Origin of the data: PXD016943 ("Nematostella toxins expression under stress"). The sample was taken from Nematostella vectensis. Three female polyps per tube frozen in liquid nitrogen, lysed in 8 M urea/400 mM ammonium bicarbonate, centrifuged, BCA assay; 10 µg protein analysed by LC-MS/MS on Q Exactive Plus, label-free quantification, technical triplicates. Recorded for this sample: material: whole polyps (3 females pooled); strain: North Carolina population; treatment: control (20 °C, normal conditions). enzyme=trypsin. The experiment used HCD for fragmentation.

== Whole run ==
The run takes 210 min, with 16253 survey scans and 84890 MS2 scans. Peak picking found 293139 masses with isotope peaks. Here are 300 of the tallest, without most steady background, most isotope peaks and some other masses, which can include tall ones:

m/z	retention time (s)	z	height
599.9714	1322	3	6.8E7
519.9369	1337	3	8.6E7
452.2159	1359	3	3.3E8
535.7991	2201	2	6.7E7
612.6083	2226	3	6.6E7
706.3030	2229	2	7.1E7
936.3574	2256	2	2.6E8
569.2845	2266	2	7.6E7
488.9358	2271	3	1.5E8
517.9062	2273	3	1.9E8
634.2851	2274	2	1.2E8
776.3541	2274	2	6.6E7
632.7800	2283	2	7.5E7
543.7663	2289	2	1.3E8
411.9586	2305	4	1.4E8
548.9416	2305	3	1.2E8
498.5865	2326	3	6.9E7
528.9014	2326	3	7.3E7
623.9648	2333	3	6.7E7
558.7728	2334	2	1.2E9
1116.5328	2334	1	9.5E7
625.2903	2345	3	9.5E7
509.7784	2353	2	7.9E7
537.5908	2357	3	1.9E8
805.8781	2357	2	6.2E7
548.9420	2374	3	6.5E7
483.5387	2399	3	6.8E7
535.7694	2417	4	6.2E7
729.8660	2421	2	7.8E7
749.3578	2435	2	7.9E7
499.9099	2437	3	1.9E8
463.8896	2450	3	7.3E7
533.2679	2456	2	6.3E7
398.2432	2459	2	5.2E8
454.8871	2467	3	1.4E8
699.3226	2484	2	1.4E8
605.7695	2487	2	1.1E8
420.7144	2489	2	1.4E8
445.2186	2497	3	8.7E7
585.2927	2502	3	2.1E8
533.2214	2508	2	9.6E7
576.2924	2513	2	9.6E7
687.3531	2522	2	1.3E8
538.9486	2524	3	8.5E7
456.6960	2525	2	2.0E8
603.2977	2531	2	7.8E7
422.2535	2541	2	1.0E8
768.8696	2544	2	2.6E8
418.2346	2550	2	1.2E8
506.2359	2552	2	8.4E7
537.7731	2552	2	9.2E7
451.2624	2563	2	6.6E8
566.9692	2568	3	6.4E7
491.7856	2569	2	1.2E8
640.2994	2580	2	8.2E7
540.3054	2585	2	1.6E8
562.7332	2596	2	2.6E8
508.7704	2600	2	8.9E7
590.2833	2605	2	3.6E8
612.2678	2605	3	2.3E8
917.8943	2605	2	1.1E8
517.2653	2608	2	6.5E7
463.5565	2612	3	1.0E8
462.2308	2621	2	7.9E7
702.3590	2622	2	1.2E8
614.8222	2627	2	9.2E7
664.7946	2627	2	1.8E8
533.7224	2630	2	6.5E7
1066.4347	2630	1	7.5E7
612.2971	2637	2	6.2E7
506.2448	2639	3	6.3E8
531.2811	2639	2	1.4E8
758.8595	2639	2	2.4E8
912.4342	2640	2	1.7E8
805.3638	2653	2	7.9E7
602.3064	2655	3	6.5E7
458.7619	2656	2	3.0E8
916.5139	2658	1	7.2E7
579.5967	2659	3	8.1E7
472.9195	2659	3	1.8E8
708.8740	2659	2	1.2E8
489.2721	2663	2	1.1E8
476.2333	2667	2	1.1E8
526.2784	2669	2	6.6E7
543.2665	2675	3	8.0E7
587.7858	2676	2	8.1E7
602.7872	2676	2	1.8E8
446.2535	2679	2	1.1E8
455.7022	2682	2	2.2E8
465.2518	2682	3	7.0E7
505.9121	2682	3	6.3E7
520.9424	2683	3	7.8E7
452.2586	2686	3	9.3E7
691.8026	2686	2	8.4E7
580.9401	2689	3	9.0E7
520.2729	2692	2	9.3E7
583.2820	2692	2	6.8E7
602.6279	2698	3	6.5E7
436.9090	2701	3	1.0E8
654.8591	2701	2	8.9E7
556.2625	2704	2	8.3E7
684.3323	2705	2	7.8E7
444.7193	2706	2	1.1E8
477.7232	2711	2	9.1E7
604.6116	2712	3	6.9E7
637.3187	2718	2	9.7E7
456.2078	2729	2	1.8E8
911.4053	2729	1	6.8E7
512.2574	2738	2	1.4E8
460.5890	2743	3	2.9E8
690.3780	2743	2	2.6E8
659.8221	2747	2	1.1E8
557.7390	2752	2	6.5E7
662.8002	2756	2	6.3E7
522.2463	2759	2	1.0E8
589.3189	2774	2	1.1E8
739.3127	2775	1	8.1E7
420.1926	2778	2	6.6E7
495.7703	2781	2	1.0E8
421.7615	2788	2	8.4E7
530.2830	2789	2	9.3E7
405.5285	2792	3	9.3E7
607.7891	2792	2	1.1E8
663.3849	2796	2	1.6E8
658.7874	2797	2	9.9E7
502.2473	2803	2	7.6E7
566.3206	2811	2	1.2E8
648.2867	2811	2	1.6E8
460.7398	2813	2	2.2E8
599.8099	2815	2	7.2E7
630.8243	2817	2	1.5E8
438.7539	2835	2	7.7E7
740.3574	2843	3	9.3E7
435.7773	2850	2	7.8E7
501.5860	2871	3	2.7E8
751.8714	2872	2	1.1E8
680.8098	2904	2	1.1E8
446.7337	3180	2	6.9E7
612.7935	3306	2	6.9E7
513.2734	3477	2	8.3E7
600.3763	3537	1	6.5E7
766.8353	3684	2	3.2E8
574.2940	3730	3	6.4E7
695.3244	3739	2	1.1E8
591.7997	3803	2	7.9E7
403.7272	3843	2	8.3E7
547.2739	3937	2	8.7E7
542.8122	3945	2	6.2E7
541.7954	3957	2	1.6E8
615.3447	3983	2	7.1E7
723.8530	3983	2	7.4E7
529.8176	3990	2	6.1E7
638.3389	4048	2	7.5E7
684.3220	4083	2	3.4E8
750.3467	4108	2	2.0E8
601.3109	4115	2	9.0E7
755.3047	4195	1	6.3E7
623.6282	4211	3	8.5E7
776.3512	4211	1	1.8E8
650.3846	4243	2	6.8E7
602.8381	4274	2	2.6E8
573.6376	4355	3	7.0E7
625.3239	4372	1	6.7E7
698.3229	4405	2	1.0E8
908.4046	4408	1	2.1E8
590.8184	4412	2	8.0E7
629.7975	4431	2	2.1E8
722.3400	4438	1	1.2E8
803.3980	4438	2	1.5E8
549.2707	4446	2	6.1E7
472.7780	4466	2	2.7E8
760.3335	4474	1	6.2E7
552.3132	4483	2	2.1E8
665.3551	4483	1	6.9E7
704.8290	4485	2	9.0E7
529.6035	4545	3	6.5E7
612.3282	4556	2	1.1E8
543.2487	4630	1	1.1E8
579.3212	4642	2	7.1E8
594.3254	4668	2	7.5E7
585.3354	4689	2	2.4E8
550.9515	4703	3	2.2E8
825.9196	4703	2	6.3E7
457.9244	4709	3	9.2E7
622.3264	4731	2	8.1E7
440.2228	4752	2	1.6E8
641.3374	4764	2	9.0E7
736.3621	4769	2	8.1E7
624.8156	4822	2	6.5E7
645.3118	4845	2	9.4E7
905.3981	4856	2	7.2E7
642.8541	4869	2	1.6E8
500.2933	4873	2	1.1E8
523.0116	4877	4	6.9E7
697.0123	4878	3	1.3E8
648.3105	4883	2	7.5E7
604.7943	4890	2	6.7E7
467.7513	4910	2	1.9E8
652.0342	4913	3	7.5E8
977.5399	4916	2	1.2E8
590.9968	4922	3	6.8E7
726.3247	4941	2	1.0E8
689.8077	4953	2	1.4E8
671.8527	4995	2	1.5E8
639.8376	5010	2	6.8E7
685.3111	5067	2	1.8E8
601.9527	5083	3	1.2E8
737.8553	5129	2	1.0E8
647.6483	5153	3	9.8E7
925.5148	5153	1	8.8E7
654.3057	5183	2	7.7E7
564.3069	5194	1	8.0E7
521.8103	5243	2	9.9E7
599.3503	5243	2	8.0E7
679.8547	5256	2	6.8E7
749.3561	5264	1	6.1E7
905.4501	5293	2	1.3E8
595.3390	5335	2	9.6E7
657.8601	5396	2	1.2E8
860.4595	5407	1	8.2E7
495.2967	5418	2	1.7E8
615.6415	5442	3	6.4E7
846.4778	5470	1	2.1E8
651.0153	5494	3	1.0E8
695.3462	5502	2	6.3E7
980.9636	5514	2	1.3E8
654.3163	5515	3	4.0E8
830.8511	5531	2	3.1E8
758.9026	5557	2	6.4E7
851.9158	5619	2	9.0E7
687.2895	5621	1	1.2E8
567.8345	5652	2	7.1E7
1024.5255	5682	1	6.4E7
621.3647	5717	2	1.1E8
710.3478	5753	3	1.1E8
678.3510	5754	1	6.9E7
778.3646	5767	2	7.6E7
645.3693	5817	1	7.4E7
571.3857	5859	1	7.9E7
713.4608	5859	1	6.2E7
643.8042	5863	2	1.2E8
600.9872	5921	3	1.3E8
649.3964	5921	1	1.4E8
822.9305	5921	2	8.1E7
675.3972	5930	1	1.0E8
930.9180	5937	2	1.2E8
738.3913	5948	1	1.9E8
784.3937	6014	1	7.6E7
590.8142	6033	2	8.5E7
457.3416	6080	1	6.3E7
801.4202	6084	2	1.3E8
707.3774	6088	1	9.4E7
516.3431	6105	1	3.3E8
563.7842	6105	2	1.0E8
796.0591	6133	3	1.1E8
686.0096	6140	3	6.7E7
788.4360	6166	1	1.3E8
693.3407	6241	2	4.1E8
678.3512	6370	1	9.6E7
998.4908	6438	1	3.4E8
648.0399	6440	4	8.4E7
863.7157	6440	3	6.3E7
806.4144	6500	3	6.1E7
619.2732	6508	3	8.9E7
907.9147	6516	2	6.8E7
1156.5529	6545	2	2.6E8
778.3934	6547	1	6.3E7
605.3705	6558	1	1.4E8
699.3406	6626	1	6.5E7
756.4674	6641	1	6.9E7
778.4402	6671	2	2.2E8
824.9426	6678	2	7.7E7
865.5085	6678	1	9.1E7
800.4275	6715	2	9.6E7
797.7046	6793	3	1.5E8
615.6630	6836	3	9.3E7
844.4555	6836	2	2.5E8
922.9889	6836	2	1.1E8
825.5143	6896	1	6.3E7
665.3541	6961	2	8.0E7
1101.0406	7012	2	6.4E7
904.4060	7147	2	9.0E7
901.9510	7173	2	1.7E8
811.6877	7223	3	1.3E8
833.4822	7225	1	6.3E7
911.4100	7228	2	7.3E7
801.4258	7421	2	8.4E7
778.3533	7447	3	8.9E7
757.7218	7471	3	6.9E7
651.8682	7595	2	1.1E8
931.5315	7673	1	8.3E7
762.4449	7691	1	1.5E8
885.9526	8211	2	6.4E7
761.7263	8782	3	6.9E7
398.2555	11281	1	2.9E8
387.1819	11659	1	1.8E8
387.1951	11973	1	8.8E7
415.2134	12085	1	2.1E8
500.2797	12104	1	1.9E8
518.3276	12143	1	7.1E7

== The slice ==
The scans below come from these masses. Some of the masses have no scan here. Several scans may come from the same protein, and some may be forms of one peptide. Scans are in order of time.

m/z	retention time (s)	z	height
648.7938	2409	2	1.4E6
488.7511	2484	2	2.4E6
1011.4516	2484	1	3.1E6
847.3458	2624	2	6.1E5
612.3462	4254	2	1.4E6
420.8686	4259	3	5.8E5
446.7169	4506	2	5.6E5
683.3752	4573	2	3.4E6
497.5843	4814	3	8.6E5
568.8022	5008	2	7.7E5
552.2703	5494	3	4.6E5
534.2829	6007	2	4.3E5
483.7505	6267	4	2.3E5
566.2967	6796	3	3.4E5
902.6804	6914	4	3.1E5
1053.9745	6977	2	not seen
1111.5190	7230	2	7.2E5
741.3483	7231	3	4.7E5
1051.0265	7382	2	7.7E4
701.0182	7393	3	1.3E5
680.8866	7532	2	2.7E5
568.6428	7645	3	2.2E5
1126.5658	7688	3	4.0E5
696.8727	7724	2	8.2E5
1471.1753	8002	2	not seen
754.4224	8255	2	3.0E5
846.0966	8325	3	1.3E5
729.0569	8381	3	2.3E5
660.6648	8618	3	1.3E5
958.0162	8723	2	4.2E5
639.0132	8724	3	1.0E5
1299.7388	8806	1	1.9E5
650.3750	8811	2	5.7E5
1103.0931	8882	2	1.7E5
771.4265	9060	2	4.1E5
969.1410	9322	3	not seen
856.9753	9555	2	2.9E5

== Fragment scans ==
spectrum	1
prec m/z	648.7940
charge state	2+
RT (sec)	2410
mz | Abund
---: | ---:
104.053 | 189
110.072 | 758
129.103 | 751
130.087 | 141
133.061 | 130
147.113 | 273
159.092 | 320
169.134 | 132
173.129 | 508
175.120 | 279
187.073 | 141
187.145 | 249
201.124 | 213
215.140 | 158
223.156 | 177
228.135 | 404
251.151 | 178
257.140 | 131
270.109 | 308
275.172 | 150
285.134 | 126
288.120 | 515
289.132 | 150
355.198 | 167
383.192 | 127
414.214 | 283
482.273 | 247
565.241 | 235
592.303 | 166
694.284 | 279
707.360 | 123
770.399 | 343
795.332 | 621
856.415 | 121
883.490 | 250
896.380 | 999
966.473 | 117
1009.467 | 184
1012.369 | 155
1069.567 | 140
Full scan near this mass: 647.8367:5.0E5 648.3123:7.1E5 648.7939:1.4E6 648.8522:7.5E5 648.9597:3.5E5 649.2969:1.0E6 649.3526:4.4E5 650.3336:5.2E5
Fragment ions:
175.120,y1
187.073,b2
270.109,b3-18
288.120,b3
383.192,b4-18
565.241,y4
694.284,y5
795.332,y6
896.380,y7
1009.467,y8
Candidates:
- ADTLTTEEC(+57.02)TR (high)
Protein: Septin (NEMVEDRAFT_v1g172695, A7SP25)

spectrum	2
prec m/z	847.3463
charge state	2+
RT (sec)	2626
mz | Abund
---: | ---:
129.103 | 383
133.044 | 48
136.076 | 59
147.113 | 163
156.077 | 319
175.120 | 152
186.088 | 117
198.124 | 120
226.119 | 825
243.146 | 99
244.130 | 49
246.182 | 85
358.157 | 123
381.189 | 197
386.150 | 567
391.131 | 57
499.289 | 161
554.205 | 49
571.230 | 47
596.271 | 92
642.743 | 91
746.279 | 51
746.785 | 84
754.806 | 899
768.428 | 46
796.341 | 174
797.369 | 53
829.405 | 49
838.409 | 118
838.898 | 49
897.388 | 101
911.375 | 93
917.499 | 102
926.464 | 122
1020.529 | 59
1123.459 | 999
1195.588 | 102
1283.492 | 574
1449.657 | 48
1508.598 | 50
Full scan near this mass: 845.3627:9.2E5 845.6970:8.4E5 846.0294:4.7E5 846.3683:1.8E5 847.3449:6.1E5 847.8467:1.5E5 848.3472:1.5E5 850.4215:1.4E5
Fragment ions:
133.044,C(cam) immonium
136.076,Y immonium
175.120,y1
186.088,b2
198.124,internal-PQ-28
226.119,internal-PQ
386.150,internal-PQC(+57.02)
554.205,b5-17
571.230,b5
596.271,y4
754.806,y12^2
796.341,y6
911.375,y7
1123.459,y9
1283.492,y10
1508.598,y12
Candidates:
- ANPQC(+57.02)PDDAEEYER (high)
Protein: CYRIA/CYRIB Rac1 binding domain-containing protein (NEMVEDRAFT_v1g242616, A7S3J0)

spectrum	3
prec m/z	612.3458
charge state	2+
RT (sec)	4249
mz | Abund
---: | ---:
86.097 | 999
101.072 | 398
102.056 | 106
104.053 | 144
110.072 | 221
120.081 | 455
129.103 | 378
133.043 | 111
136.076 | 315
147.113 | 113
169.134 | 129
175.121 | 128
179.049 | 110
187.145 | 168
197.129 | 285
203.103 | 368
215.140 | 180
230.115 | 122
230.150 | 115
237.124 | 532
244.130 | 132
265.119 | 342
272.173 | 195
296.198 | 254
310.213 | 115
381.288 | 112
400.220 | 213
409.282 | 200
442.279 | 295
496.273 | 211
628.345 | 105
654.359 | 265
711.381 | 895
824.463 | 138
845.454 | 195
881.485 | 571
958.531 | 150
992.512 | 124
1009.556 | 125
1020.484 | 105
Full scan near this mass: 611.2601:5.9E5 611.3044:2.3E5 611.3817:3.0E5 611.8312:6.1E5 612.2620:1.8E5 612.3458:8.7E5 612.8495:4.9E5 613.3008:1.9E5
Fragment ions:
86.097,L/I immonium
101.072,Q immonium
175.121,y1
187.145,a2
197.129,b2-18
215.140,b2
230.115,internal-TQ
272.173,y2
400.220,b4
442.279,y4
496.273,b5-17
654.359,y6
711.381,y7
824.463,y8
881.485,y9
992.512,y10-17
1009.556,y10
Candidates:
- LTQGIGPDGLPR (high)
Protein: calcium/calmodulin-dependent protein kinase (NEMVEDRAFT_v1g157808, A7RF52)

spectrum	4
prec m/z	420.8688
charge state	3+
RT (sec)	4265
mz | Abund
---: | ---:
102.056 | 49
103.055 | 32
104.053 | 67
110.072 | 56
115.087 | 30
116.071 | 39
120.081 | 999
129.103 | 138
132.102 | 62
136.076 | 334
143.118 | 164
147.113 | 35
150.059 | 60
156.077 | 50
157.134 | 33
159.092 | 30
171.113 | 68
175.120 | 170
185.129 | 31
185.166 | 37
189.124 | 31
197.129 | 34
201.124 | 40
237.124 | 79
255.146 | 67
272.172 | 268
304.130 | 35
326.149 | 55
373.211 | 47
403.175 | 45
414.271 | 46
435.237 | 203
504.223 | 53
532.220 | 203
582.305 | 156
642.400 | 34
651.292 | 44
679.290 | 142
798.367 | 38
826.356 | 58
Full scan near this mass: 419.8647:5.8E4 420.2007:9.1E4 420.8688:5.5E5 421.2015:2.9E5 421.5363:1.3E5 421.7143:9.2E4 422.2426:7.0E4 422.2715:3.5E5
Fragment ions:
102.056,E immonium
104.053,M immonium
120.081,F immonium
136.076,Y immonium
175.120,y1
255.146,y2-17
272.172,y2
403.175,b3
435.237,y3
504.223,a4
532.220,b4
582.305,y4
651.292,a5
679.290,b5
798.367,a6
826.356,b6
Candidates:
- MRDEFFYPR (high)
Protein: Kynureninase (kynu, A7SCH8)

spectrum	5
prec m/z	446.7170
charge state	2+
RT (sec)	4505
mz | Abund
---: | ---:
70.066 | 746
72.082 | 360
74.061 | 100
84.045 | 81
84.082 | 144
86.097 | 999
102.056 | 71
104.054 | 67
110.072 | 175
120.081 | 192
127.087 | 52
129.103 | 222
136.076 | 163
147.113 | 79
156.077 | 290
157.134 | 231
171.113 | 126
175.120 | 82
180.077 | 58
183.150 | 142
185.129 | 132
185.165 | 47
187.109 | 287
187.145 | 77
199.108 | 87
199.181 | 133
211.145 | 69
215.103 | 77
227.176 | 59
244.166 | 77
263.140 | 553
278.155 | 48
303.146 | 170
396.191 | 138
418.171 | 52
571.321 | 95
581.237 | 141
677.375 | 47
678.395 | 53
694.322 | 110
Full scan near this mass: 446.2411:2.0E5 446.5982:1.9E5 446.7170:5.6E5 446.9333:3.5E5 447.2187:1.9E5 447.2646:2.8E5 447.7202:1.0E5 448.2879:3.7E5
Fragment ions:
70.066,P immonium
74.061,a1
86.097,L/I immonium
110.072,H immonium
120.081,F immonium
136.076,Y immonium
156.077,y1
171.113,a2
183.150,internal-PL-28
199.108,b2
211.145,internal-PL
303.146,y2
396.191,y6^2
418.171,y3
581.237,y4
694.322,y5
Candidates:
- TPLYDFH (high)
Protein: Aminomethyltransferase (NEMVEDRAFT_v1g137645, A7SY95)

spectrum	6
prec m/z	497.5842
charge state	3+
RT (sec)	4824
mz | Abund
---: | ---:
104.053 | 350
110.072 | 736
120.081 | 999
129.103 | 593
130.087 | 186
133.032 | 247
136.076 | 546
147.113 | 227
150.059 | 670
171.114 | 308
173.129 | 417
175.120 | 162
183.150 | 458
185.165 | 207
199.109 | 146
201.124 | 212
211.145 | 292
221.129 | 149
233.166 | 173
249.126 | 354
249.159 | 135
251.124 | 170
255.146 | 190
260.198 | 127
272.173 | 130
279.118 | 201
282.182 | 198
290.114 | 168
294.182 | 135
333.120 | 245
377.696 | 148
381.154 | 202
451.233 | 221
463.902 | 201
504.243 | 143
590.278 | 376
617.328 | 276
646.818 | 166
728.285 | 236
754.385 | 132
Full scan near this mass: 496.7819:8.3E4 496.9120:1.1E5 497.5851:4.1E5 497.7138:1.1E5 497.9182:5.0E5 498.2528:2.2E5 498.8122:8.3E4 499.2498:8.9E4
Fragment ions:
110.072,H immonium
120.081,F immonium
129.103,y1-18
130.087,y1-17
136.076,Y immonium
147.113,y1
171.114,a2
183.150,internal-PL-28
199.109,b2
211.145,internal-PL
294.182,b3-18
377.696,y7^2
451.233,y8^2
463.902,y12^3
504.243,y5
590.278,b5
617.328,y6
646.818,y11^2
754.385,y7
Candidates:
- TPLYDFHLENGGK (high)
Protein: Aminomethyltransferase (NEMVEDRAFT_v1g137645, A7SY95)

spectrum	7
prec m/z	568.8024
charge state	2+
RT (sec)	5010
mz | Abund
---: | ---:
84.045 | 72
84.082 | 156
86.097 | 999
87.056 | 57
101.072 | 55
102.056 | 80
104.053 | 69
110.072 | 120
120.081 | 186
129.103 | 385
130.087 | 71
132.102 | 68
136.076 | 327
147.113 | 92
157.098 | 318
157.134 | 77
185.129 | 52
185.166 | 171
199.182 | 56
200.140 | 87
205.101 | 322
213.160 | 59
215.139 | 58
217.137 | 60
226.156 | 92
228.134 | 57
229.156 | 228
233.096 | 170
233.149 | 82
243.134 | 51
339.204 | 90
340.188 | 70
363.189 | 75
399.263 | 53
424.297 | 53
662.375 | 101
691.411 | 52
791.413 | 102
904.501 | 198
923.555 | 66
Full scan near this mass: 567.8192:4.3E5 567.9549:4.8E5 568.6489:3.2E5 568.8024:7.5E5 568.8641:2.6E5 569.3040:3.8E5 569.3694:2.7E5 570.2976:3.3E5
Fragment ions:
84.045,E-18 immonium
84.082,K-17 immonium
86.097,L/I immonium
102.056,E immonium
104.053,M immonium
129.103,y1-18
130.087,y1-17
147.113,y1
205.101,a2
233.096,b2
363.189,y3
662.375,y6
791.413,y7
904.501,y8
Candidates:
- TMLESIVSEK (high)
Protein: CYRIA/CYRIB Rac1 binding domain-containing protein (NEMVEDRAFT_v1g242616, A7S3J0)

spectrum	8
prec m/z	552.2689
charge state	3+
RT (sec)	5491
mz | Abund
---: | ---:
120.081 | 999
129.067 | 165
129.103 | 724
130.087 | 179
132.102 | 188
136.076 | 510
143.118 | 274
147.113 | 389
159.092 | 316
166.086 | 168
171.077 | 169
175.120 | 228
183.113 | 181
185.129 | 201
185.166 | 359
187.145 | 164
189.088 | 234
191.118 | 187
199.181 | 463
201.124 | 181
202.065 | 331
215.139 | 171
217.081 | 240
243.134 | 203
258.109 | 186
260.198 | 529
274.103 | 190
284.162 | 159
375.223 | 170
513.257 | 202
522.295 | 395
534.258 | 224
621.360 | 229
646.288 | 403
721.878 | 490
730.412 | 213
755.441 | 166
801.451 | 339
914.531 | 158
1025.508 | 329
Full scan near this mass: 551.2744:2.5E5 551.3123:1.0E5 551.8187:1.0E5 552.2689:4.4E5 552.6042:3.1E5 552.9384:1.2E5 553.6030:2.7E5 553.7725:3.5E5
Fragment ions:
120.081,F immonium
129.103,y1-18
130.087,y1-17
147.113,y1
260.198,y2
375.223,y3
522.295,y4
621.360,y5
646.288,b5
Candidates:
- KMEQEMEQVFDIK (high)
Protein: Septin (NEMVEDRAFT_v1g172695, A7SP25)

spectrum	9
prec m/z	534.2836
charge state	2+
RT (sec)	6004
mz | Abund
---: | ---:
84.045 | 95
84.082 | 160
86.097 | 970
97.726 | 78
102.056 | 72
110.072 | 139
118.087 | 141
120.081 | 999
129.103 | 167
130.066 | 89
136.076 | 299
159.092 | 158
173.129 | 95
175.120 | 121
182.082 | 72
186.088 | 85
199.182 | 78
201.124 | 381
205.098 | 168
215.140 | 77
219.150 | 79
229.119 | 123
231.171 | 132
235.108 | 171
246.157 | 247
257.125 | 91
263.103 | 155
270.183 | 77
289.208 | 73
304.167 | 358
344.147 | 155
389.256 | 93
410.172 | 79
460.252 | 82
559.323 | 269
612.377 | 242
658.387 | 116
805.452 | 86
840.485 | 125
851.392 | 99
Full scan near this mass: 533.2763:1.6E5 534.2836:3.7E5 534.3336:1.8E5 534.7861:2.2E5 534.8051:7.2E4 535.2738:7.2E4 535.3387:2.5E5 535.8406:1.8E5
Fragment ions:
120.081,F immonium
175.120,y1
235.108,a2
246.157,y2
263.103,b2
410.172,b3
460.252,y4
559.323,y5
658.387,y6
805.452,y7
Candidates:
- FDFVVVDAR (high)
Protein: Cytosolic purine 5'-nucleotidase (NEMVEDRAFT_v1g179376, A7RLG5)

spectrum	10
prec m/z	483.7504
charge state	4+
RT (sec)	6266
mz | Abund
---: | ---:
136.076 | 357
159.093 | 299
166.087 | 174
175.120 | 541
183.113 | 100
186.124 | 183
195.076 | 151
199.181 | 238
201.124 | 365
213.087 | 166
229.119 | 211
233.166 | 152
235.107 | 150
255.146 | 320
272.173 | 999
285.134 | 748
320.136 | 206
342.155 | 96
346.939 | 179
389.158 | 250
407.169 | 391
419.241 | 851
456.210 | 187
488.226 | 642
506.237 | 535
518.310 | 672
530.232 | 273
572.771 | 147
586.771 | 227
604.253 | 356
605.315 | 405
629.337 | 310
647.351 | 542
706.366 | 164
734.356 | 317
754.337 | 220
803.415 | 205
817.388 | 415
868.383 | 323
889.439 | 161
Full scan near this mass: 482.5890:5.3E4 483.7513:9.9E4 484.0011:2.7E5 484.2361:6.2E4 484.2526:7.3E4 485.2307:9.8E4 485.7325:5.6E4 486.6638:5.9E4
Fragment ions:
175.120,y1
201.124,internal-DI-28
213.087,internal-DP
229.119,internal-DI
255.146,y2-17
272.173,y2
285.134,b2
342.155,b3
419.241,y3
456.210,internal-DPDK
518.310,y4
530.232,b9^2
586.771,b10^2
604.253,b5
629.337,y5-18
647.351,y5
Candidates:
- FHGFDPDKDIIEVFPR (high)
Protein: Kynureninase (kynu, A7SCH8)

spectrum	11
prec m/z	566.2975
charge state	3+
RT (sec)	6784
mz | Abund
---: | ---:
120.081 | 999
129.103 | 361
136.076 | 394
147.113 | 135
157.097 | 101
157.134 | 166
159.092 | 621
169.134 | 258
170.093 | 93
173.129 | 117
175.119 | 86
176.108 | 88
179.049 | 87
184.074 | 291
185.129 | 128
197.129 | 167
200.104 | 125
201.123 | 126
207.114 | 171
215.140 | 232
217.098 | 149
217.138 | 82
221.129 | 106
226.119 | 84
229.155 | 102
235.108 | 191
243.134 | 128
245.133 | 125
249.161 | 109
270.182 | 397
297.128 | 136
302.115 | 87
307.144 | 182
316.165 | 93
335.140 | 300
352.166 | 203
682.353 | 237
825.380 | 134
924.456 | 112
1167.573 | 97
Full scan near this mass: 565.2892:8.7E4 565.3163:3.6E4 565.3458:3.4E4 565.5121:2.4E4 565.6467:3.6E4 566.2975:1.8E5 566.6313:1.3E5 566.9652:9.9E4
Fragment ions:
120.081,F immonium
129.103,y1-18
147.113,y1
207.114,a2
217.098,b2-18
235.108,b2
307.144,y2
316.165,b3-18
682.353,y11^2
825.380,y6
924.456,y7
1167.573,y9
Candidates:
- FSVPVDKVFEELC(+57.02)K (high)
Protein: Kynureninase (kynu, A7SCH8)

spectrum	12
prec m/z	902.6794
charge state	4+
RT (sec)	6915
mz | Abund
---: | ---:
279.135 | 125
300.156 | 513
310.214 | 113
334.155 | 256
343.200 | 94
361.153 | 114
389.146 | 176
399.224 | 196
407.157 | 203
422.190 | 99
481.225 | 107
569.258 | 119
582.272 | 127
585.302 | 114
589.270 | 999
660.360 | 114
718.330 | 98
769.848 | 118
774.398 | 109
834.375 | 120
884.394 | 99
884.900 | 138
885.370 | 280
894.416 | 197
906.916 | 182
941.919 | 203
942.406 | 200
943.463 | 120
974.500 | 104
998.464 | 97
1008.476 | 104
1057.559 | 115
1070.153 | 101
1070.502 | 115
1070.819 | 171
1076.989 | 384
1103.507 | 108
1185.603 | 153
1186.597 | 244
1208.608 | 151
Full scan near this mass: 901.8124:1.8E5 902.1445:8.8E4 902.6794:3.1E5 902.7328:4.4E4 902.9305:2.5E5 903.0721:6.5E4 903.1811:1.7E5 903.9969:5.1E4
Fragment ions:
300.156,b3
399.224,b4
585.302,b5
589.270,y10^2
769.848,y13^2
834.375,y14^2
884.900,y15^2
941.919,y16^2
998.464,y17^2
1070.153,y27^3
Candidates:
- GIEVWDLNPEDKSQINTEVFDPAMDTSERDR isolated at M+1 (fairly high)
Protein: Probable glycerol kinase (NEMVEDRAFT_v1g213886, A7SKX9)

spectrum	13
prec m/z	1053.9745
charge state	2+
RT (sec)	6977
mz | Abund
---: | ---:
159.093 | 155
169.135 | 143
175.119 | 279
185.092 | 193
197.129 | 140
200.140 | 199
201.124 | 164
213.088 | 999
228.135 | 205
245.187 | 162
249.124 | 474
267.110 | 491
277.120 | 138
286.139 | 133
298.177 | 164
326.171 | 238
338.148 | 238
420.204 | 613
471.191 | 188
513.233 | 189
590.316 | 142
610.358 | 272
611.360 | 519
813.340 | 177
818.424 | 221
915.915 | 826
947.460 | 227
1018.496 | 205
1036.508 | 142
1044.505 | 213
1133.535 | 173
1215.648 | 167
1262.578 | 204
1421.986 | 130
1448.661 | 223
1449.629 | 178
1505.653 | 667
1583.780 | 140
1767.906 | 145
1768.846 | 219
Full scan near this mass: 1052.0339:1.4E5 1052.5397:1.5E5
Fragment ions:
175.119,y1
185.092,internal-PD-28
213.088,internal-PD
228.135,internal-LGG
249.124,a2
277.120,b2
286.139,internal-DLG
326.171,internal-PDL
420.204,y3
471.191,b4-18
590.316,y5
818.424,y7
915.915,y17^2
947.460,y8
1018.496,y9
1133.535,y10
1262.578,y11
1448.661,y13
1505.653,y14
Candidates:
- EFPDLGGEEDAELDAVNMR (high)
Protein: Septin (NEMVEDRAFT_v1g172695, A7SP25)

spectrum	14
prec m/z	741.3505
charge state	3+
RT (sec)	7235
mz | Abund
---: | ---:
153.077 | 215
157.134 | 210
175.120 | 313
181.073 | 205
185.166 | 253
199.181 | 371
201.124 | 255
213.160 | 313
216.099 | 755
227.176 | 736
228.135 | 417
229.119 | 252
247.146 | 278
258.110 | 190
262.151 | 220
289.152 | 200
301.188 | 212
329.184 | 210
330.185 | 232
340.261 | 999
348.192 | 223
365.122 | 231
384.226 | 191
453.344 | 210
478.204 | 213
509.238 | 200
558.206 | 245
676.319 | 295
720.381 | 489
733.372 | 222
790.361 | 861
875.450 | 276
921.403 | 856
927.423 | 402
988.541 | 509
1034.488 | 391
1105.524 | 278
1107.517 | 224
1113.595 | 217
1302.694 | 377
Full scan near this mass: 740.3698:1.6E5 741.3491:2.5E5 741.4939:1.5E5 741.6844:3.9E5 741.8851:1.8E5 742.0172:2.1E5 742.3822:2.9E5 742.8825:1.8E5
Fragment ions:
175.120,y1
216.099,b3
262.151,y2
301.188,a4
329.184,b4
509.238,y8-17^2
676.319,y5
790.361,y6
921.403,y7
1034.488,y8
1105.524,y9
Candidates:
- SGAISSDELEQALMNNNWSR (fairly high)
Protein: EF-hand domain-containing protein (NEMVEDRAFT_v1g99837, A7S0B4)

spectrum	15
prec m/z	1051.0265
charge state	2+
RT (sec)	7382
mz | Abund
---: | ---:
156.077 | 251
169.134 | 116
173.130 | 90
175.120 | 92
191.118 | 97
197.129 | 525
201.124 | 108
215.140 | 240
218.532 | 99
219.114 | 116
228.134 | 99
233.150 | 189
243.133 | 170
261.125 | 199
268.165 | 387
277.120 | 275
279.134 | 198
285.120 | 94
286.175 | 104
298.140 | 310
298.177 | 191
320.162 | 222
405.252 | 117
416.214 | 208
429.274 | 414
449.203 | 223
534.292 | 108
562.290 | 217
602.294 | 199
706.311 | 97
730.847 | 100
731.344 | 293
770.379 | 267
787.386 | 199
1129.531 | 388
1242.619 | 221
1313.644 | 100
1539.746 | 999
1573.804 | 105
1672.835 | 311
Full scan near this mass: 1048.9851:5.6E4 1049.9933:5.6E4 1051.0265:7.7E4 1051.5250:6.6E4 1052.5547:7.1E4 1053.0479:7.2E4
Fragment ions:
156.077,y1
191.118,internal-AF-28
197.129,b2-18
215.140,b2
219.114,internal-AF
228.134,internal-QV
243.133,internal-LE
268.165,b3-18
277.120,internal-FE
286.175,b3
298.140,internal-PEA
320.162,internal-TAF
449.203,internal-TAFE
534.292,a5
562.290,b5
602.294,y5
731.344,y6
770.379,y14^2
1129.531,y10
1242.619,y11
1313.644,y12
1539.746,y14
Candidates:
- ITAFEPEALGNQVEGLEFH (high)
Protein: calcium/calmodulin-dependent protein kinase (NEMVEDRAFT_v1g157808, A7RF52)

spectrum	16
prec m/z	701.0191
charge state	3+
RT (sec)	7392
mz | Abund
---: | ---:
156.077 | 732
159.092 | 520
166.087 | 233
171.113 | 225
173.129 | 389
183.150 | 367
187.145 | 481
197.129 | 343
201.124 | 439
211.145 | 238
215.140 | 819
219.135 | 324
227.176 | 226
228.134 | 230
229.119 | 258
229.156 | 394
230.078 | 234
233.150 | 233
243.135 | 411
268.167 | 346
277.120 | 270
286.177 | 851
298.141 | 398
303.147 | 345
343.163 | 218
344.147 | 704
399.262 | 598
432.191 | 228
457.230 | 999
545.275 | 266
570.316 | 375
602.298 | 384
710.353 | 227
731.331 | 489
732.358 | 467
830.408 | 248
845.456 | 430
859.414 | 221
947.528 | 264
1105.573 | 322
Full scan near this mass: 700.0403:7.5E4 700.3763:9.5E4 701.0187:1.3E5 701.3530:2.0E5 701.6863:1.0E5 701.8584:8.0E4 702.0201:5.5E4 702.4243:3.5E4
Same neutral mass as scan 15, in a different charge state and at about the same time. The peaks in common include scan 15's b2, b3, y1, y5 and y6.
Fragment ions:
156.077,y1
187.145,a2
197.129,b2-18
215.140,b2
268.167,b3-18
286.177,b3
298.141,internal-PEA
303.147,y2
432.191,y3
545.275,y4
602.298,y5
731.331,y6
830.408,y7
859.414,b8
Candidates:
- ITAFEPEALGNQVEGLEFH (high)
Protein: calcium/calmodulin-dependent protein kinase (NEMVEDRAFT_v1g157808, A7RF52)

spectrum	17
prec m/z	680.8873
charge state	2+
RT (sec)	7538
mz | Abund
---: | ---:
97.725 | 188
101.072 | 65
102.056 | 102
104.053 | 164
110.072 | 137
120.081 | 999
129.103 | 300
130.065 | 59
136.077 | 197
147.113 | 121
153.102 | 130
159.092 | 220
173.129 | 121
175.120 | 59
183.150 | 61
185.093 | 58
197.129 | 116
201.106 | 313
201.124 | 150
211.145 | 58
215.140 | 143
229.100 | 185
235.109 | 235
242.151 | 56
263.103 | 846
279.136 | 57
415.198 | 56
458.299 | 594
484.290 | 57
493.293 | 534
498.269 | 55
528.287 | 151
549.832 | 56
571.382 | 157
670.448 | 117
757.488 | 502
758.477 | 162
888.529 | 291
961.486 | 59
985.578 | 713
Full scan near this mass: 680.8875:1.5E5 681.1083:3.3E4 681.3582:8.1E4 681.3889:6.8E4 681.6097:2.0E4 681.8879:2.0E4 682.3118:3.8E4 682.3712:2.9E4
Fragment ions:
104.053,M immonium
120.081,F immonium
129.103,y1-18
147.113,y1
183.150,internal-LP-28
197.129,internal-TI-18
201.106,internal-PM-28
211.145,internal-LP
215.140,internal-TI
229.100,internal-PM
235.109,a2
263.103,b2
458.299,y4
484.290,y9-18^2
493.293,y9^2
528.287,internal-PMSVL
549.832,y10^2
571.382,y5
670.448,y6
757.488,y7
888.529,y8
985.578,y9
Candidates:
- FDLPMSVLPTIK (high)
Protein: Probable glycerol kinase (NEMVEDRAFT_v1g213886, A7SKX9)

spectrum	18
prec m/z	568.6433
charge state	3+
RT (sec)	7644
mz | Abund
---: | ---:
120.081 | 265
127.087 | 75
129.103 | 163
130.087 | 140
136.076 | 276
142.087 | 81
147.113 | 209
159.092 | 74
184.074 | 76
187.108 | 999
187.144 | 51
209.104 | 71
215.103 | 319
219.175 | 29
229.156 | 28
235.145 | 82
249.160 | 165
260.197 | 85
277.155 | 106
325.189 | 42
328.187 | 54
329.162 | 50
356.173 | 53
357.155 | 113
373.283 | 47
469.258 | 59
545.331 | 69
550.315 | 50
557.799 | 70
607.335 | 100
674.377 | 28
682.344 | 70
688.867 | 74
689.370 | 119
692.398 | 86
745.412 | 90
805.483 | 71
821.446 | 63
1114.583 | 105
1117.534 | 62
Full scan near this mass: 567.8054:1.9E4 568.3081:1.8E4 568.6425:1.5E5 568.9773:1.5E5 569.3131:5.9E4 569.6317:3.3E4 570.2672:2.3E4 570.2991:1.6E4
Fragment ions:
120.081,F immonium
129.103,y1-18
130.087,y1-17
136.076,Y immonium
147.113,y1
187.108,a2
187.144,y3^2
215.103,b2
249.160,internal-LY-28
260.197,y2
277.155,internal-LY
328.187,b3
373.283,y3
545.331,y5
557.799,y10^2
607.335,y11^2
688.867,y12^2
689.370,y12^2 iso1
692.398,y6
745.412,y13^2
805.483,y7
1114.583,y10
Candidates:
- DVLYVGDHIFGDILK (high)
Protein: Cytosolic purine 5'-nucleotidase (NEMVEDRAFT_v1g179376, A7RLG5)

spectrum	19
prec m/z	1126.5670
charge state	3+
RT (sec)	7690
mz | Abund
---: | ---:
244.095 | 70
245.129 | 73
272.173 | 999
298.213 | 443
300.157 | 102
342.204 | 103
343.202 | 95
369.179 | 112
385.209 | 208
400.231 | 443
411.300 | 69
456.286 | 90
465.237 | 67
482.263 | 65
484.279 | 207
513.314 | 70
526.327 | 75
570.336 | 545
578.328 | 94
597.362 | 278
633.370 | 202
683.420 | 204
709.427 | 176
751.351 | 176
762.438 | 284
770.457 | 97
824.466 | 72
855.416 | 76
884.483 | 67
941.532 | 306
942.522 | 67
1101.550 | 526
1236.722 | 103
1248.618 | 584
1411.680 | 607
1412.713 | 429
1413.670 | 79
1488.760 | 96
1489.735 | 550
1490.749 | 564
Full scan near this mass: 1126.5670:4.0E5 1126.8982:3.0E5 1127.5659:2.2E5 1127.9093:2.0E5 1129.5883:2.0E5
Fragment ions:
244.095,internal-DQ
272.173,y2
343.202,b3
369.179,internal-PGVD
385.209,internal-GVDL
400.231,y3
456.286,b4
482.263,internal-PGVDL
513.314,y4
570.336,y5
683.420,y6
709.427,b7
770.457,y7
824.466,b8
855.416,y15-17^2
884.483,y8
941.532,y9
1101.550,y10
1236.722,b12
1248.618,y11
1411.680,y12
1489.735,b28^2
Candidates:
- VKDLPGVDLSLVDGDQDSIYFC(+57.02)GNSLGLQPR (high)
Protein: Kynureninase (kynu, A7SCH8)

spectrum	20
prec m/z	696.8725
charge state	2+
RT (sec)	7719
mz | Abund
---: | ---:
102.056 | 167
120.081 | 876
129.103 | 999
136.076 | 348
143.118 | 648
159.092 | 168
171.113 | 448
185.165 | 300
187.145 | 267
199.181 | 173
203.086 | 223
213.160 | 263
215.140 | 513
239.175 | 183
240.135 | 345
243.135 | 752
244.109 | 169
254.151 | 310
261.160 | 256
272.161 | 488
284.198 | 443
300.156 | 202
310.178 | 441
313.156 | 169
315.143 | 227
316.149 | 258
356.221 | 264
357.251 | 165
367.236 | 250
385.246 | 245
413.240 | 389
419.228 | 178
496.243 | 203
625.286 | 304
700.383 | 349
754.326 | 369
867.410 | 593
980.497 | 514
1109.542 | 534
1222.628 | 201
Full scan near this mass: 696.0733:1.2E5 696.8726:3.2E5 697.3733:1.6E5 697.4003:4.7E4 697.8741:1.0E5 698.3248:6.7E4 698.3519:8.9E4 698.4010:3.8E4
Fragment ions:
102.056,E immonium
136.076,Y immonium
143.118,a2
171.113,b2
284.198,b3
310.178,y2
356.221,internal-LIE
385.246,a4
413.240,b4
496.243,y4
625.286,y5
754.326,y6
867.410,y7
980.497,y8
1109.542,y9
1222.628,y10
Candidates:
- GLIELLEEGEKY (high)
Protein: CYRIA/CYRIB Rac1 binding domain-containing protein (NEMVEDRAFT_v1g242616, A7S3J0)

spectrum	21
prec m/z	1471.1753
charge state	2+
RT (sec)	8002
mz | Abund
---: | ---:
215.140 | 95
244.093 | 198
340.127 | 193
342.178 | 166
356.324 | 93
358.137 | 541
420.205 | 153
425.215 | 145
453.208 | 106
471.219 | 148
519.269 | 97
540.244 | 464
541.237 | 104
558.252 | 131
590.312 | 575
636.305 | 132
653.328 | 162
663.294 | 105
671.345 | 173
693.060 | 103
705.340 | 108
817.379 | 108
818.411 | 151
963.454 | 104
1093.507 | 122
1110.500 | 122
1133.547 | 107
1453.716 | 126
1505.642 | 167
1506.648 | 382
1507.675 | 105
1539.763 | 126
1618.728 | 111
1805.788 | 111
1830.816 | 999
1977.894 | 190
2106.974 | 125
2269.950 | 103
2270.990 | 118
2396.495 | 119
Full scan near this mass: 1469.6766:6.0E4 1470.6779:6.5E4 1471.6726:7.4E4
Fragment ions:
244.093,b2
340.127,b3-18
342.178,internal-NNI
358.137,b3
420.205,y3
453.208,b4-18
471.219,b4
519.269,y4
540.244,b5-18
558.252,b5
590.312,y5
653.328,b6-18
671.345,b6
705.340,y6
817.379,b7-17
818.411,y7
963.454,b8
1110.500,b9
1133.547,y10
1505.642,y14
1506.648,y14 iso1
1618.728,y15
1830.816,y17
1977.894,y18
2269.950,y20
Candidates:
- ENNISIYEFPDLGGEEDAELDAVNMR isolated at M+1 (high)
Protein: Septin (NEMVEDRAFT_v1g172695, A7SP25)

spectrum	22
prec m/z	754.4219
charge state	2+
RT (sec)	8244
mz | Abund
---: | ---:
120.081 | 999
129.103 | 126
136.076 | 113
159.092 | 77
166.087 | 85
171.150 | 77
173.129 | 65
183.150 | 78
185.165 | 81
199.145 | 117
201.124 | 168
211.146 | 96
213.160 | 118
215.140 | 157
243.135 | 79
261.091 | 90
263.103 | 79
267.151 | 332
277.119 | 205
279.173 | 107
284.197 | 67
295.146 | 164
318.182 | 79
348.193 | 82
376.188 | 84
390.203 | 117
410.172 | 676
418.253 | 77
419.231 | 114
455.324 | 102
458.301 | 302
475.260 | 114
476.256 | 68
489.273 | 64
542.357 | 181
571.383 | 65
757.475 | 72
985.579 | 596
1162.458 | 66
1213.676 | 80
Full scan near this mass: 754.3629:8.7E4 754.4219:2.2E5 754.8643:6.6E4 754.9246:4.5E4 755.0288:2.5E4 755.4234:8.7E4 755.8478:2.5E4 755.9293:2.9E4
Relative to scan 17, the neutral mass is about 147.07 Da heavier. Shared peaks include that scan's y4, y5, y7 and y9. Moved by the same mass: that scan's b2 to 410.172 (b3 here).
Fragment ions:
120.081,F immonium
129.103,y1-18
183.150,internal-LP-28
185.165,internal-VL-28
211.146,internal-LP
213.160,internal-VL
215.140,internal-TI
263.103,internal-FD
267.151,a2
295.146,b2
376.188,internal-FDL
410.172,b3
458.301,y4
571.383,y5
757.475,y7
985.579,y9
1213.676,y11
Candidates:
- FFDLPMSVLPTIK (high)
Protein: Probable glycerol kinase (NEMVEDRAFT_v1g213886, A7SKX9)

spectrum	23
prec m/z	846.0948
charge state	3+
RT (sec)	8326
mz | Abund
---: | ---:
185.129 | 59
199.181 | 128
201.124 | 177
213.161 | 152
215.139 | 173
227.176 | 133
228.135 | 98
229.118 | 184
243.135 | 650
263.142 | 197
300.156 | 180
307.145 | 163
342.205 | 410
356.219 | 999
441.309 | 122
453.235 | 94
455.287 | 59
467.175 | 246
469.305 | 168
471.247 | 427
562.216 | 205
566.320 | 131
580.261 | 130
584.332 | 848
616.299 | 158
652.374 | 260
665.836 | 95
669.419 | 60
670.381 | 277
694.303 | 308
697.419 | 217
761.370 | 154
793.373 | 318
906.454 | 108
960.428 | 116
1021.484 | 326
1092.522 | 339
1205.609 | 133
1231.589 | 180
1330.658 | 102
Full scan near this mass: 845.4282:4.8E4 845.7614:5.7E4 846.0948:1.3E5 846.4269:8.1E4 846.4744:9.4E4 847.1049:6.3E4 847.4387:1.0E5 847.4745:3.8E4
Fragment ions:
300.156,b3
307.145,y2
467.175,y3
562.216,internal-PGYED
580.261,y4
616.299,b11^2
652.374,b6-18
665.836,b12^2
670.381,b6
694.303,y5
793.373,y6
906.454,y7
1021.484,y8
1092.522,y9
1205.609,y10
1231.589,b11
1330.658,b12
Candidates:
- EGLEKIPGYEDVLADIVNLC(+57.02)C(+57.02)K isolated at M+1 (high)
Protein: CYRIA/CYRIB Rac1 binding domain-containing protein (NEMVEDRAFT_v1g242616, A7S3J0)

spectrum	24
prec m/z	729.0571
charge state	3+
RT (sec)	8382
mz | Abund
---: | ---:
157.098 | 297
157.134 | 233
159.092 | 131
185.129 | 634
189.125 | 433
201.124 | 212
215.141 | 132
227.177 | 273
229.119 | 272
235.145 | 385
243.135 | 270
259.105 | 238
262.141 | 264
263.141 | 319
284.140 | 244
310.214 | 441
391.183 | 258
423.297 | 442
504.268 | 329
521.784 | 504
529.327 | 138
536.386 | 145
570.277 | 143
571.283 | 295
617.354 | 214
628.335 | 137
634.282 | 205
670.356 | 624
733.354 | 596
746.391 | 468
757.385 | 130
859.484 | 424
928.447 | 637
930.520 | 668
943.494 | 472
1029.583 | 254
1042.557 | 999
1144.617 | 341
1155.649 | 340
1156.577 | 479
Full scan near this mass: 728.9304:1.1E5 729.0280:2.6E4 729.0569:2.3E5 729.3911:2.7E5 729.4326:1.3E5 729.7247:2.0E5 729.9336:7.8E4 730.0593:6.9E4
Fragment ions:
259.105,internal-SGN
262.141,y2
391.183,y3
504.268,y4
570.277,b11-17^2
571.283,b5
617.354,y5
670.356,b6
746.391,y6
757.385,b7
859.484,y7
928.447,b9
930.520,y8
1029.583,y9
1144.617,y10
1156.577,b11
Candidates:
- DRLDAVSGNLDVALEILEDK (high)
Protein: Aminomethyltransferase (NEMVEDRAFT_v1g137645, A7SY95)

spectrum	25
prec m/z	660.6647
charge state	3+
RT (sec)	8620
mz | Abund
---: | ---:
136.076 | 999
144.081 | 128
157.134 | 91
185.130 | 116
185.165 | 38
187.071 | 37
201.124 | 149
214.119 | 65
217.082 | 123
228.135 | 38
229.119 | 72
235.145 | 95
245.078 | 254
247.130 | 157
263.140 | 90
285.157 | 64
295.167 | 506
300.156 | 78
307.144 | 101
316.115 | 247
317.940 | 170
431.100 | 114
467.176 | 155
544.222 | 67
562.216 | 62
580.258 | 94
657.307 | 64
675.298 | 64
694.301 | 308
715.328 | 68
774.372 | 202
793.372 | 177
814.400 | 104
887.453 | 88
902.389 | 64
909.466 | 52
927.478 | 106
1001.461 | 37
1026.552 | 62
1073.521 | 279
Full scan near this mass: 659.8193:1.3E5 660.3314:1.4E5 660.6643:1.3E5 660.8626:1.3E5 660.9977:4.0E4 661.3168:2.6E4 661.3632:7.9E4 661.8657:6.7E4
Fragment ions:
136.076,Y immonium
157.134,internal-LA-28
185.130,internal-LA
187.071,internal-AD
201.124,internal-DI-28
214.119,internal-VN
217.082,internal-ED-28
228.135,internal-NL
229.119,internal-DI
245.078,internal-ED
300.156,internal-LAD
307.144,y2
467.176,y3
562.216,internal-PGYED
580.258,y4
675.298,b6
694.301,y5
774.372,b7
793.372,y6
887.453,b8
1073.521,b10
Candidates:
- IPGYEDVLADIVNLC(+57.02)C(+57.02)K isolated at M+1 (high)
Protein: CYRIA/CYRIB Rac1 binding domain-containing protein (NEMVEDRAFT_v1g242616, A7S3J0)

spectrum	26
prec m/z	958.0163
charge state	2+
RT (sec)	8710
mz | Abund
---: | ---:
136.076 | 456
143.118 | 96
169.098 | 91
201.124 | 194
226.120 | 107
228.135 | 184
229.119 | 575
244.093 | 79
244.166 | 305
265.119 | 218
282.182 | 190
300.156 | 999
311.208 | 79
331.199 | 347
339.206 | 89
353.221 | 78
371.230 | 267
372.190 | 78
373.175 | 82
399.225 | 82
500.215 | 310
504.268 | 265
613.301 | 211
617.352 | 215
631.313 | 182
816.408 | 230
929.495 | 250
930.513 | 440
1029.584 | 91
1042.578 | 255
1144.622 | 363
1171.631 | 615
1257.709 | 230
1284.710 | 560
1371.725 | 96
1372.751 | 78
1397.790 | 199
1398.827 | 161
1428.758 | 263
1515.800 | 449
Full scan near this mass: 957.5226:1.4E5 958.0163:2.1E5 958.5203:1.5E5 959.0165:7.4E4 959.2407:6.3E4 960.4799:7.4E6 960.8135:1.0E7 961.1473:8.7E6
Fragment ions:
201.124,a2
228.135,internal-NL
229.119,b2
300.156,b3
371.230,a4
372.190,internal-SGNL
373.175,y3-18
399.225,b4
504.268,y4
617.352,y5
930.513,y8
1029.584,y9
1144.622,y10
1257.709,y11
1371.725,y12
1428.758,y13
1515.800,y14
Candidates:
- LDAVSGNLDVALEILEDK isolated at M+1 (high)
Protein: Aminomethyltransferase (NEMVEDRAFT_v1g137645, A7SY95)

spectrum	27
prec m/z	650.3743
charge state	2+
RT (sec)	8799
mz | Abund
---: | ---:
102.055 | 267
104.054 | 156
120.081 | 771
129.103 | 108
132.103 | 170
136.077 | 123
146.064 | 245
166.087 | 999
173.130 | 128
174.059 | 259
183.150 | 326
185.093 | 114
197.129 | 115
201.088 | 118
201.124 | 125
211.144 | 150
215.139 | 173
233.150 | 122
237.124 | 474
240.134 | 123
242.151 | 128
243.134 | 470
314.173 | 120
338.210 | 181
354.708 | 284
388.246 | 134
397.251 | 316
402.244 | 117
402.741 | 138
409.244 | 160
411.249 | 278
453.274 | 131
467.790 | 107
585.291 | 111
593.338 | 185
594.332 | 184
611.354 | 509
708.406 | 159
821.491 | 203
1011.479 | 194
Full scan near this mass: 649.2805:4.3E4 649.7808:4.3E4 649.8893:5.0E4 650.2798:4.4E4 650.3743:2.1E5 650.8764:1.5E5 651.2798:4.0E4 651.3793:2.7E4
Fragment ions:
102.055,E immonium
120.081,F immonium
166.087,y1
183.150,internal-PI-28
201.088,internal-EA
211.144,internal-PI
215.139,internal-LE-28
237.124,y2
242.151,b2
243.134,internal-LE
314.173,internal-LEA
338.210,b3-17
409.244,b4-17
453.274,internal-PILE
593.338,b6-18
594.332,b6-17
611.354,b6
708.406,b7
821.491,b8
Candidates:
- QLLAANPILEAF (high)
Protein: Myosin motor domain-containing protein (NEMVEDRAFT_v1g49907, A8DVY7)

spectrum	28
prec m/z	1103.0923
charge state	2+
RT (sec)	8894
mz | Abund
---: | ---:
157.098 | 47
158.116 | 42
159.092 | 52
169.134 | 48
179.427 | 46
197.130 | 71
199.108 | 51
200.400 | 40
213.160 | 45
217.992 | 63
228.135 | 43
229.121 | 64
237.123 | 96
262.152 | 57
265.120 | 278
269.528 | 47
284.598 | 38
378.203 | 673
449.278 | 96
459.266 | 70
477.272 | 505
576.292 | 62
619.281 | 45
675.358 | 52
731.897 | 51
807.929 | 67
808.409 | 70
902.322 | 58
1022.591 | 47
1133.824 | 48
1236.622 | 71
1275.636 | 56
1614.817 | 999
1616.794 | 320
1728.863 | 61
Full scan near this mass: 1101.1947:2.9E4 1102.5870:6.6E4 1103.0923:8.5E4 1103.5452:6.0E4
Fragment ions:
159.092,W immonium
213.160,internal-LV
237.123,a2
262.152,y2
265.120,b2
378.203,b3
449.278,a4
459.266,b4-18
477.272,b4
576.292,y4
675.358,y5
1275.636,y10
1614.817,y13
Candidates:
- TYLVIPELTQELEVWQSR isolated at M+1 (fairly high)
Protein: Cytosolic purine 5'-nucleotidase (NEMVEDRAFT_v1g179376, A7RLG5)

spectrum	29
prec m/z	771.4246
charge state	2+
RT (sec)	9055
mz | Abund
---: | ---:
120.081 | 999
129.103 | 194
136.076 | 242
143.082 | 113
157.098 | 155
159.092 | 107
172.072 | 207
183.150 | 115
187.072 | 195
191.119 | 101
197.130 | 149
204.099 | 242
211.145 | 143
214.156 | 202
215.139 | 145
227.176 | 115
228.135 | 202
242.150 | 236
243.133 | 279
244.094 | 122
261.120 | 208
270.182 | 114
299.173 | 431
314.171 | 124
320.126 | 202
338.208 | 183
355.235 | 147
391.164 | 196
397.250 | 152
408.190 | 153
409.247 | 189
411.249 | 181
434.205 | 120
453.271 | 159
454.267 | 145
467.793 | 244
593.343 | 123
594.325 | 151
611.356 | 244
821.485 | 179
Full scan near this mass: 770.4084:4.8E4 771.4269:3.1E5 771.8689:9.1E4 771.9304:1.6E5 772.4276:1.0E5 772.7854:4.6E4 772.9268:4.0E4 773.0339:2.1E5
Against scan 27, the neutral mass is about 242.10 Da heavier. Recurring here: scan 27's b2, b6 and b8. Moved by the same mass: scan 27's y1 to 408.190 (y4 here).
Fragment ions:
120.081,F immonium
143.082,internal-AA
172.072,internal-GN
183.150,internal-PI-28
187.072,y2-17
204.099,y2
211.145,internal-PI
214.156,a2
215.139,internal-LE-28
227.176,internal-LL
242.150,b2
243.133,internal-LE
244.094,y3-17
261.120,y3
314.171,internal-LEA
338.208,b3-17
355.235,b3
391.164,y4-17
408.190,y4
409.247,b4-17
453.271,internal-PILE
593.343,b6-18
594.325,b6-17
611.356,b6
821.485,b8
Candidates:
- QLLAANPILEAFGNA (high)
Protein: Myosin motor domain-containing protein (NEMVEDRAFT_v1g49907, A8DVY7)

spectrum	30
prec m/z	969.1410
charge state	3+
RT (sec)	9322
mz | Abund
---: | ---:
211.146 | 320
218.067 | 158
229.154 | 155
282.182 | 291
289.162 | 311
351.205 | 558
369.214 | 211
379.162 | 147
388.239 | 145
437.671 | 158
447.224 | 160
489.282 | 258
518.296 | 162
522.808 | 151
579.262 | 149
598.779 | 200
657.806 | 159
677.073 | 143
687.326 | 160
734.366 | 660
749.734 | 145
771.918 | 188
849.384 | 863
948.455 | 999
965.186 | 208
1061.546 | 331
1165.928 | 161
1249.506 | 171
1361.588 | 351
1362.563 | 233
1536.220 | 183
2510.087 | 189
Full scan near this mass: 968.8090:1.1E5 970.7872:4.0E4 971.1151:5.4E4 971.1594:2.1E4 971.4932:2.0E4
Fragment ions:
211.146,internal-IP
282.182,internal-PLA
289.162,y2
369.214,internal-PLAS
489.282,y4
734.366,y7
771.918,y15^2
849.384,y8
948.455,y9
1061.546,y10
1362.563,b12
Candidates:
- ELLDAMN(+0.98)EDC(+57.02)GIPLASLLVDGGMTVNR isolated at M+1 (medium)
- ELLDAMNEDC(+57.02)GIPLASLLVDGGMTVNR isolated at M+2 (very low)
Either deamidation, or the instrument picked a heavier isotope.
Protein: Probable glycerol kinase (NEMVEDRAFT_v1g213886, A7SKX9)

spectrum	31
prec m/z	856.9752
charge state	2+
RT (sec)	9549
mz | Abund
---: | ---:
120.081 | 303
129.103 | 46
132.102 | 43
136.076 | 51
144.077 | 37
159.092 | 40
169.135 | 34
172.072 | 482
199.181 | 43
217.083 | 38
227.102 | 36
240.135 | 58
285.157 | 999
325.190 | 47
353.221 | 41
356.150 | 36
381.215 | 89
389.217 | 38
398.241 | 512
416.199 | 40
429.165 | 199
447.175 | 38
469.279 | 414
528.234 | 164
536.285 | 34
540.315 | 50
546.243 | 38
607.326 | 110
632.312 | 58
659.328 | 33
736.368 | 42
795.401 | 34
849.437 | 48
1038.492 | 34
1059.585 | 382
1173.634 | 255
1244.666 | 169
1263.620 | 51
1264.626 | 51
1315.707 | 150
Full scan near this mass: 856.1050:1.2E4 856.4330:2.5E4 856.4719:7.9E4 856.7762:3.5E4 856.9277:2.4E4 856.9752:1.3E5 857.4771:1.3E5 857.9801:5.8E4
Fragment ions:
120.081,F immonium
129.103,y1-18
144.077,a1
172.072,b1
285.157,b2
325.190,internal-NPI
381.215,b3-17
389.217,y4
398.241,b3
469.279,b4
536.285,y5
540.315,b5
607.326,y6
736.368,y7
1059.585,y10
1173.634,y11
1244.666,y12
1315.707,y13
Candidates:
- (+43.01)-QLLAANPILEAFGNAK (fairly high)
Protein: Myosin motor domain-containing protein (NEMVEDRAFT_v1g49907, A8DVY7)

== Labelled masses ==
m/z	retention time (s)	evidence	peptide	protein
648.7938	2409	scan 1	ADTLTTEEC(+57.02)TR	Septin (A7SP25)
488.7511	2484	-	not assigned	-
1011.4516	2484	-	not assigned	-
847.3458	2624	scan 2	ANPQC(+57.02)PDDAEEYER	CYRIA/CYRIB Rac1 binding domain-containing protein (A7S3J0)
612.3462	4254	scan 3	LTQGIGPDGLPR	calcium/calmodulin-dependent protein kinase (A7RF52)
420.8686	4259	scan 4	MRDEFFYPR	kynu
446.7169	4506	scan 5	TPLYDFH	Aminomethyltransferase (A7SY95)
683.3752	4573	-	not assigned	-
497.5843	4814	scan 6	TPLYDFHLENGGK	Aminomethyltransferase (A7SY95)
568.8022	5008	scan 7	TMLESIVSEK	CYRIA/CYRIB Rac1 binding domain-containing protein (A7S3J0)
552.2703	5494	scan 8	KMEQEMEQVFDIK	Septin (A7SP25)
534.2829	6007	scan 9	FDFVVVDAR	Cytosolic purine 5'-nucleotidase (A7RLG5)
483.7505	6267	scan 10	FHGFDPDKDIIEVFPR	kynu
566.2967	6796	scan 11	FSVPVDKVFEELC(+57.02)K	kynu
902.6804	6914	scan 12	GIEVWDLNPEDKSQINTEVFDPAMDTSERDR isolated at M+1	Probable glycerol kinase (A7SKX9)
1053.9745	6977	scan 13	EFPDLGGEEDAELDAVNMR	Septin (A7SP25)
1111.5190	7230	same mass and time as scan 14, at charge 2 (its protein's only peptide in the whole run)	SGAISSDELEQALMNNNWSR	EF-hand domain-containing protein (A7S0B4) (rests on one peptide)
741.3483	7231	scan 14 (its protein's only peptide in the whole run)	SGAISSDELEQALMNNNWSR	EF-hand domain-containing protein (A7S0B4) (rests on one peptide)
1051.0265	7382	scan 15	ITAFEPEALGNQVEGLEFH	calcium/calmodulin-dependent protein kinase (A7RF52)
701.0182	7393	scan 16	ITAFEPEALGNQVEGLEFH	calcium/calmodulin-dependent protein kinase (A7RF52)
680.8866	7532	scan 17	FDLPMSVLPTIK	Probable glycerol kinase (A7SKX9)
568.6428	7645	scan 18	DVLYVGDHIFGDILK	Cytosolic purine 5'-nucleotidase (A7RLG5)
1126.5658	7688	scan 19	VKDLPGVDLSLVDGDQDSIYFC(+57.02)GNSLGLQPR	kynu
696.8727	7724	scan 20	GLIELLEEGEKY	CYRIA/CYRIB Rac1 binding domain-containing protein (A7S3J0)
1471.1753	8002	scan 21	ENNISIYEFPDLGGEEDAELDAVNMR isolated at M+1	Septin (A7SP25)
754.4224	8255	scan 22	FFDLPMSVLPTIK	Probable glycerol kinase (A7SKX9)
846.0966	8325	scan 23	EGLEKIPGYEDVLADIVNLC(+57.02)C(+57.02)K isolated at M+1	CYRIA/CYRIB Rac1 binding domain-containing protein (A7S3J0)
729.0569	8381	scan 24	DRLDAVSGNLDVALEILEDK	Aminomethyltransferase (A7SY95)
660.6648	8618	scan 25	IPGYEDVLADIVNLC(+57.02)C(+57.02)K isolated at M+1	CYRIA/CYRIB Rac1 binding domain-containing protein (A7S3J0)
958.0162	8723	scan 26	LDAVSGNLDVALEILEDK isolated at M+1	Aminomethyltransferase (A7SY95)
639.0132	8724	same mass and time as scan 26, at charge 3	LDAVSGNLDVALEILEDK isolated at M+1	Aminomethyltransferase (A7SY95)
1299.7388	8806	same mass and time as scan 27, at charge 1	QLLAANPILEAF	Myosin motor domain-containing protein (A8DVY7)
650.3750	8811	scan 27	QLLAANPILEAF	Myosin motor domain-containing protein (A8DVY7)
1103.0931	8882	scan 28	TYLVIPELTQELEVWQSR isolated at M+1	Cytosolic purine 5'-nucleotidase (A7RLG5)
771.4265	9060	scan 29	QLLAANPILEAFGNA	Myosin motor domain-containing protein (A8DVY7)
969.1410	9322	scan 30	ELLDAMN(+0.98)EDC(+57.02)GIPLASLLVDGGMTVNR isolated at M+1 (uncertain)	Probable glycerol kinase (A7SKX9)
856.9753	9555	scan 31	(+43.01)-QLLAANPILEAFGNAK	Myosin motor domain-containing protein (A8DVY7)

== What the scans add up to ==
- Scans 1, 8, 13 and 21: 4 peptides of Septin (NEMVEDRAFT_v1g172695, A7SP25). These scans cover residues 171-181, 192-217 and 328-340 of its 428 residues.
- Scans 2, 7, 20, 23 and 25: 5 peptides of CYRIA/CYRIB Rac1 binding domain-containing protein (NEMVEDRAFT_v1g242616, A7S3J0). These scans cover residues 102-123, 301-314, 367-378 and 718-727 of its 1332 residues.
- Scans 3, 15 and 16: 2 peptides of calcium/calmodulin-dependent protein kinase (NEMVEDRAFT_v1g157808, A7RF52). These scans cover residues 379-397 and 436-447 of its 476 residues.
- Scans 4, 10, 11 and 19: 4 peptides of Kynureninase (kynu, A7SCH8). These scans cover residues 38-77, 174-189 and 407-420 of its 465 residues.
- Scans 5, 6, 24 and 26: 4 peptides of Aminomethyltransferase (NEMVEDRAFT_v1g137645, A7SY95). These scans cover residues 4-16 and 125-144 of its 373 residues.
- Scans 9, 18 and 28: 3 peptides of Cytosolic purine 5'-nucleotidase (NEMVEDRAFT_v1g179376, A7RLG5). These scans cover residues 274-282, 336-350 and 359-376 of its 560 residues.
- Scans 12, 17, 22 and 30: 4 peptides of Probable glycerol kinase (NEMVEDRAFT_v1g213886, A7SKX9). These scans cover residues 221-233, 405-431 and 467-497 of its 515 residues.
- Scans 27, 29 and 31: 3 peptides of Myosin motor domain-containing protein (NEMVEDRAFT_v1g49907, A8DVY7). These scans cover residues 4-19 of its 50 residues.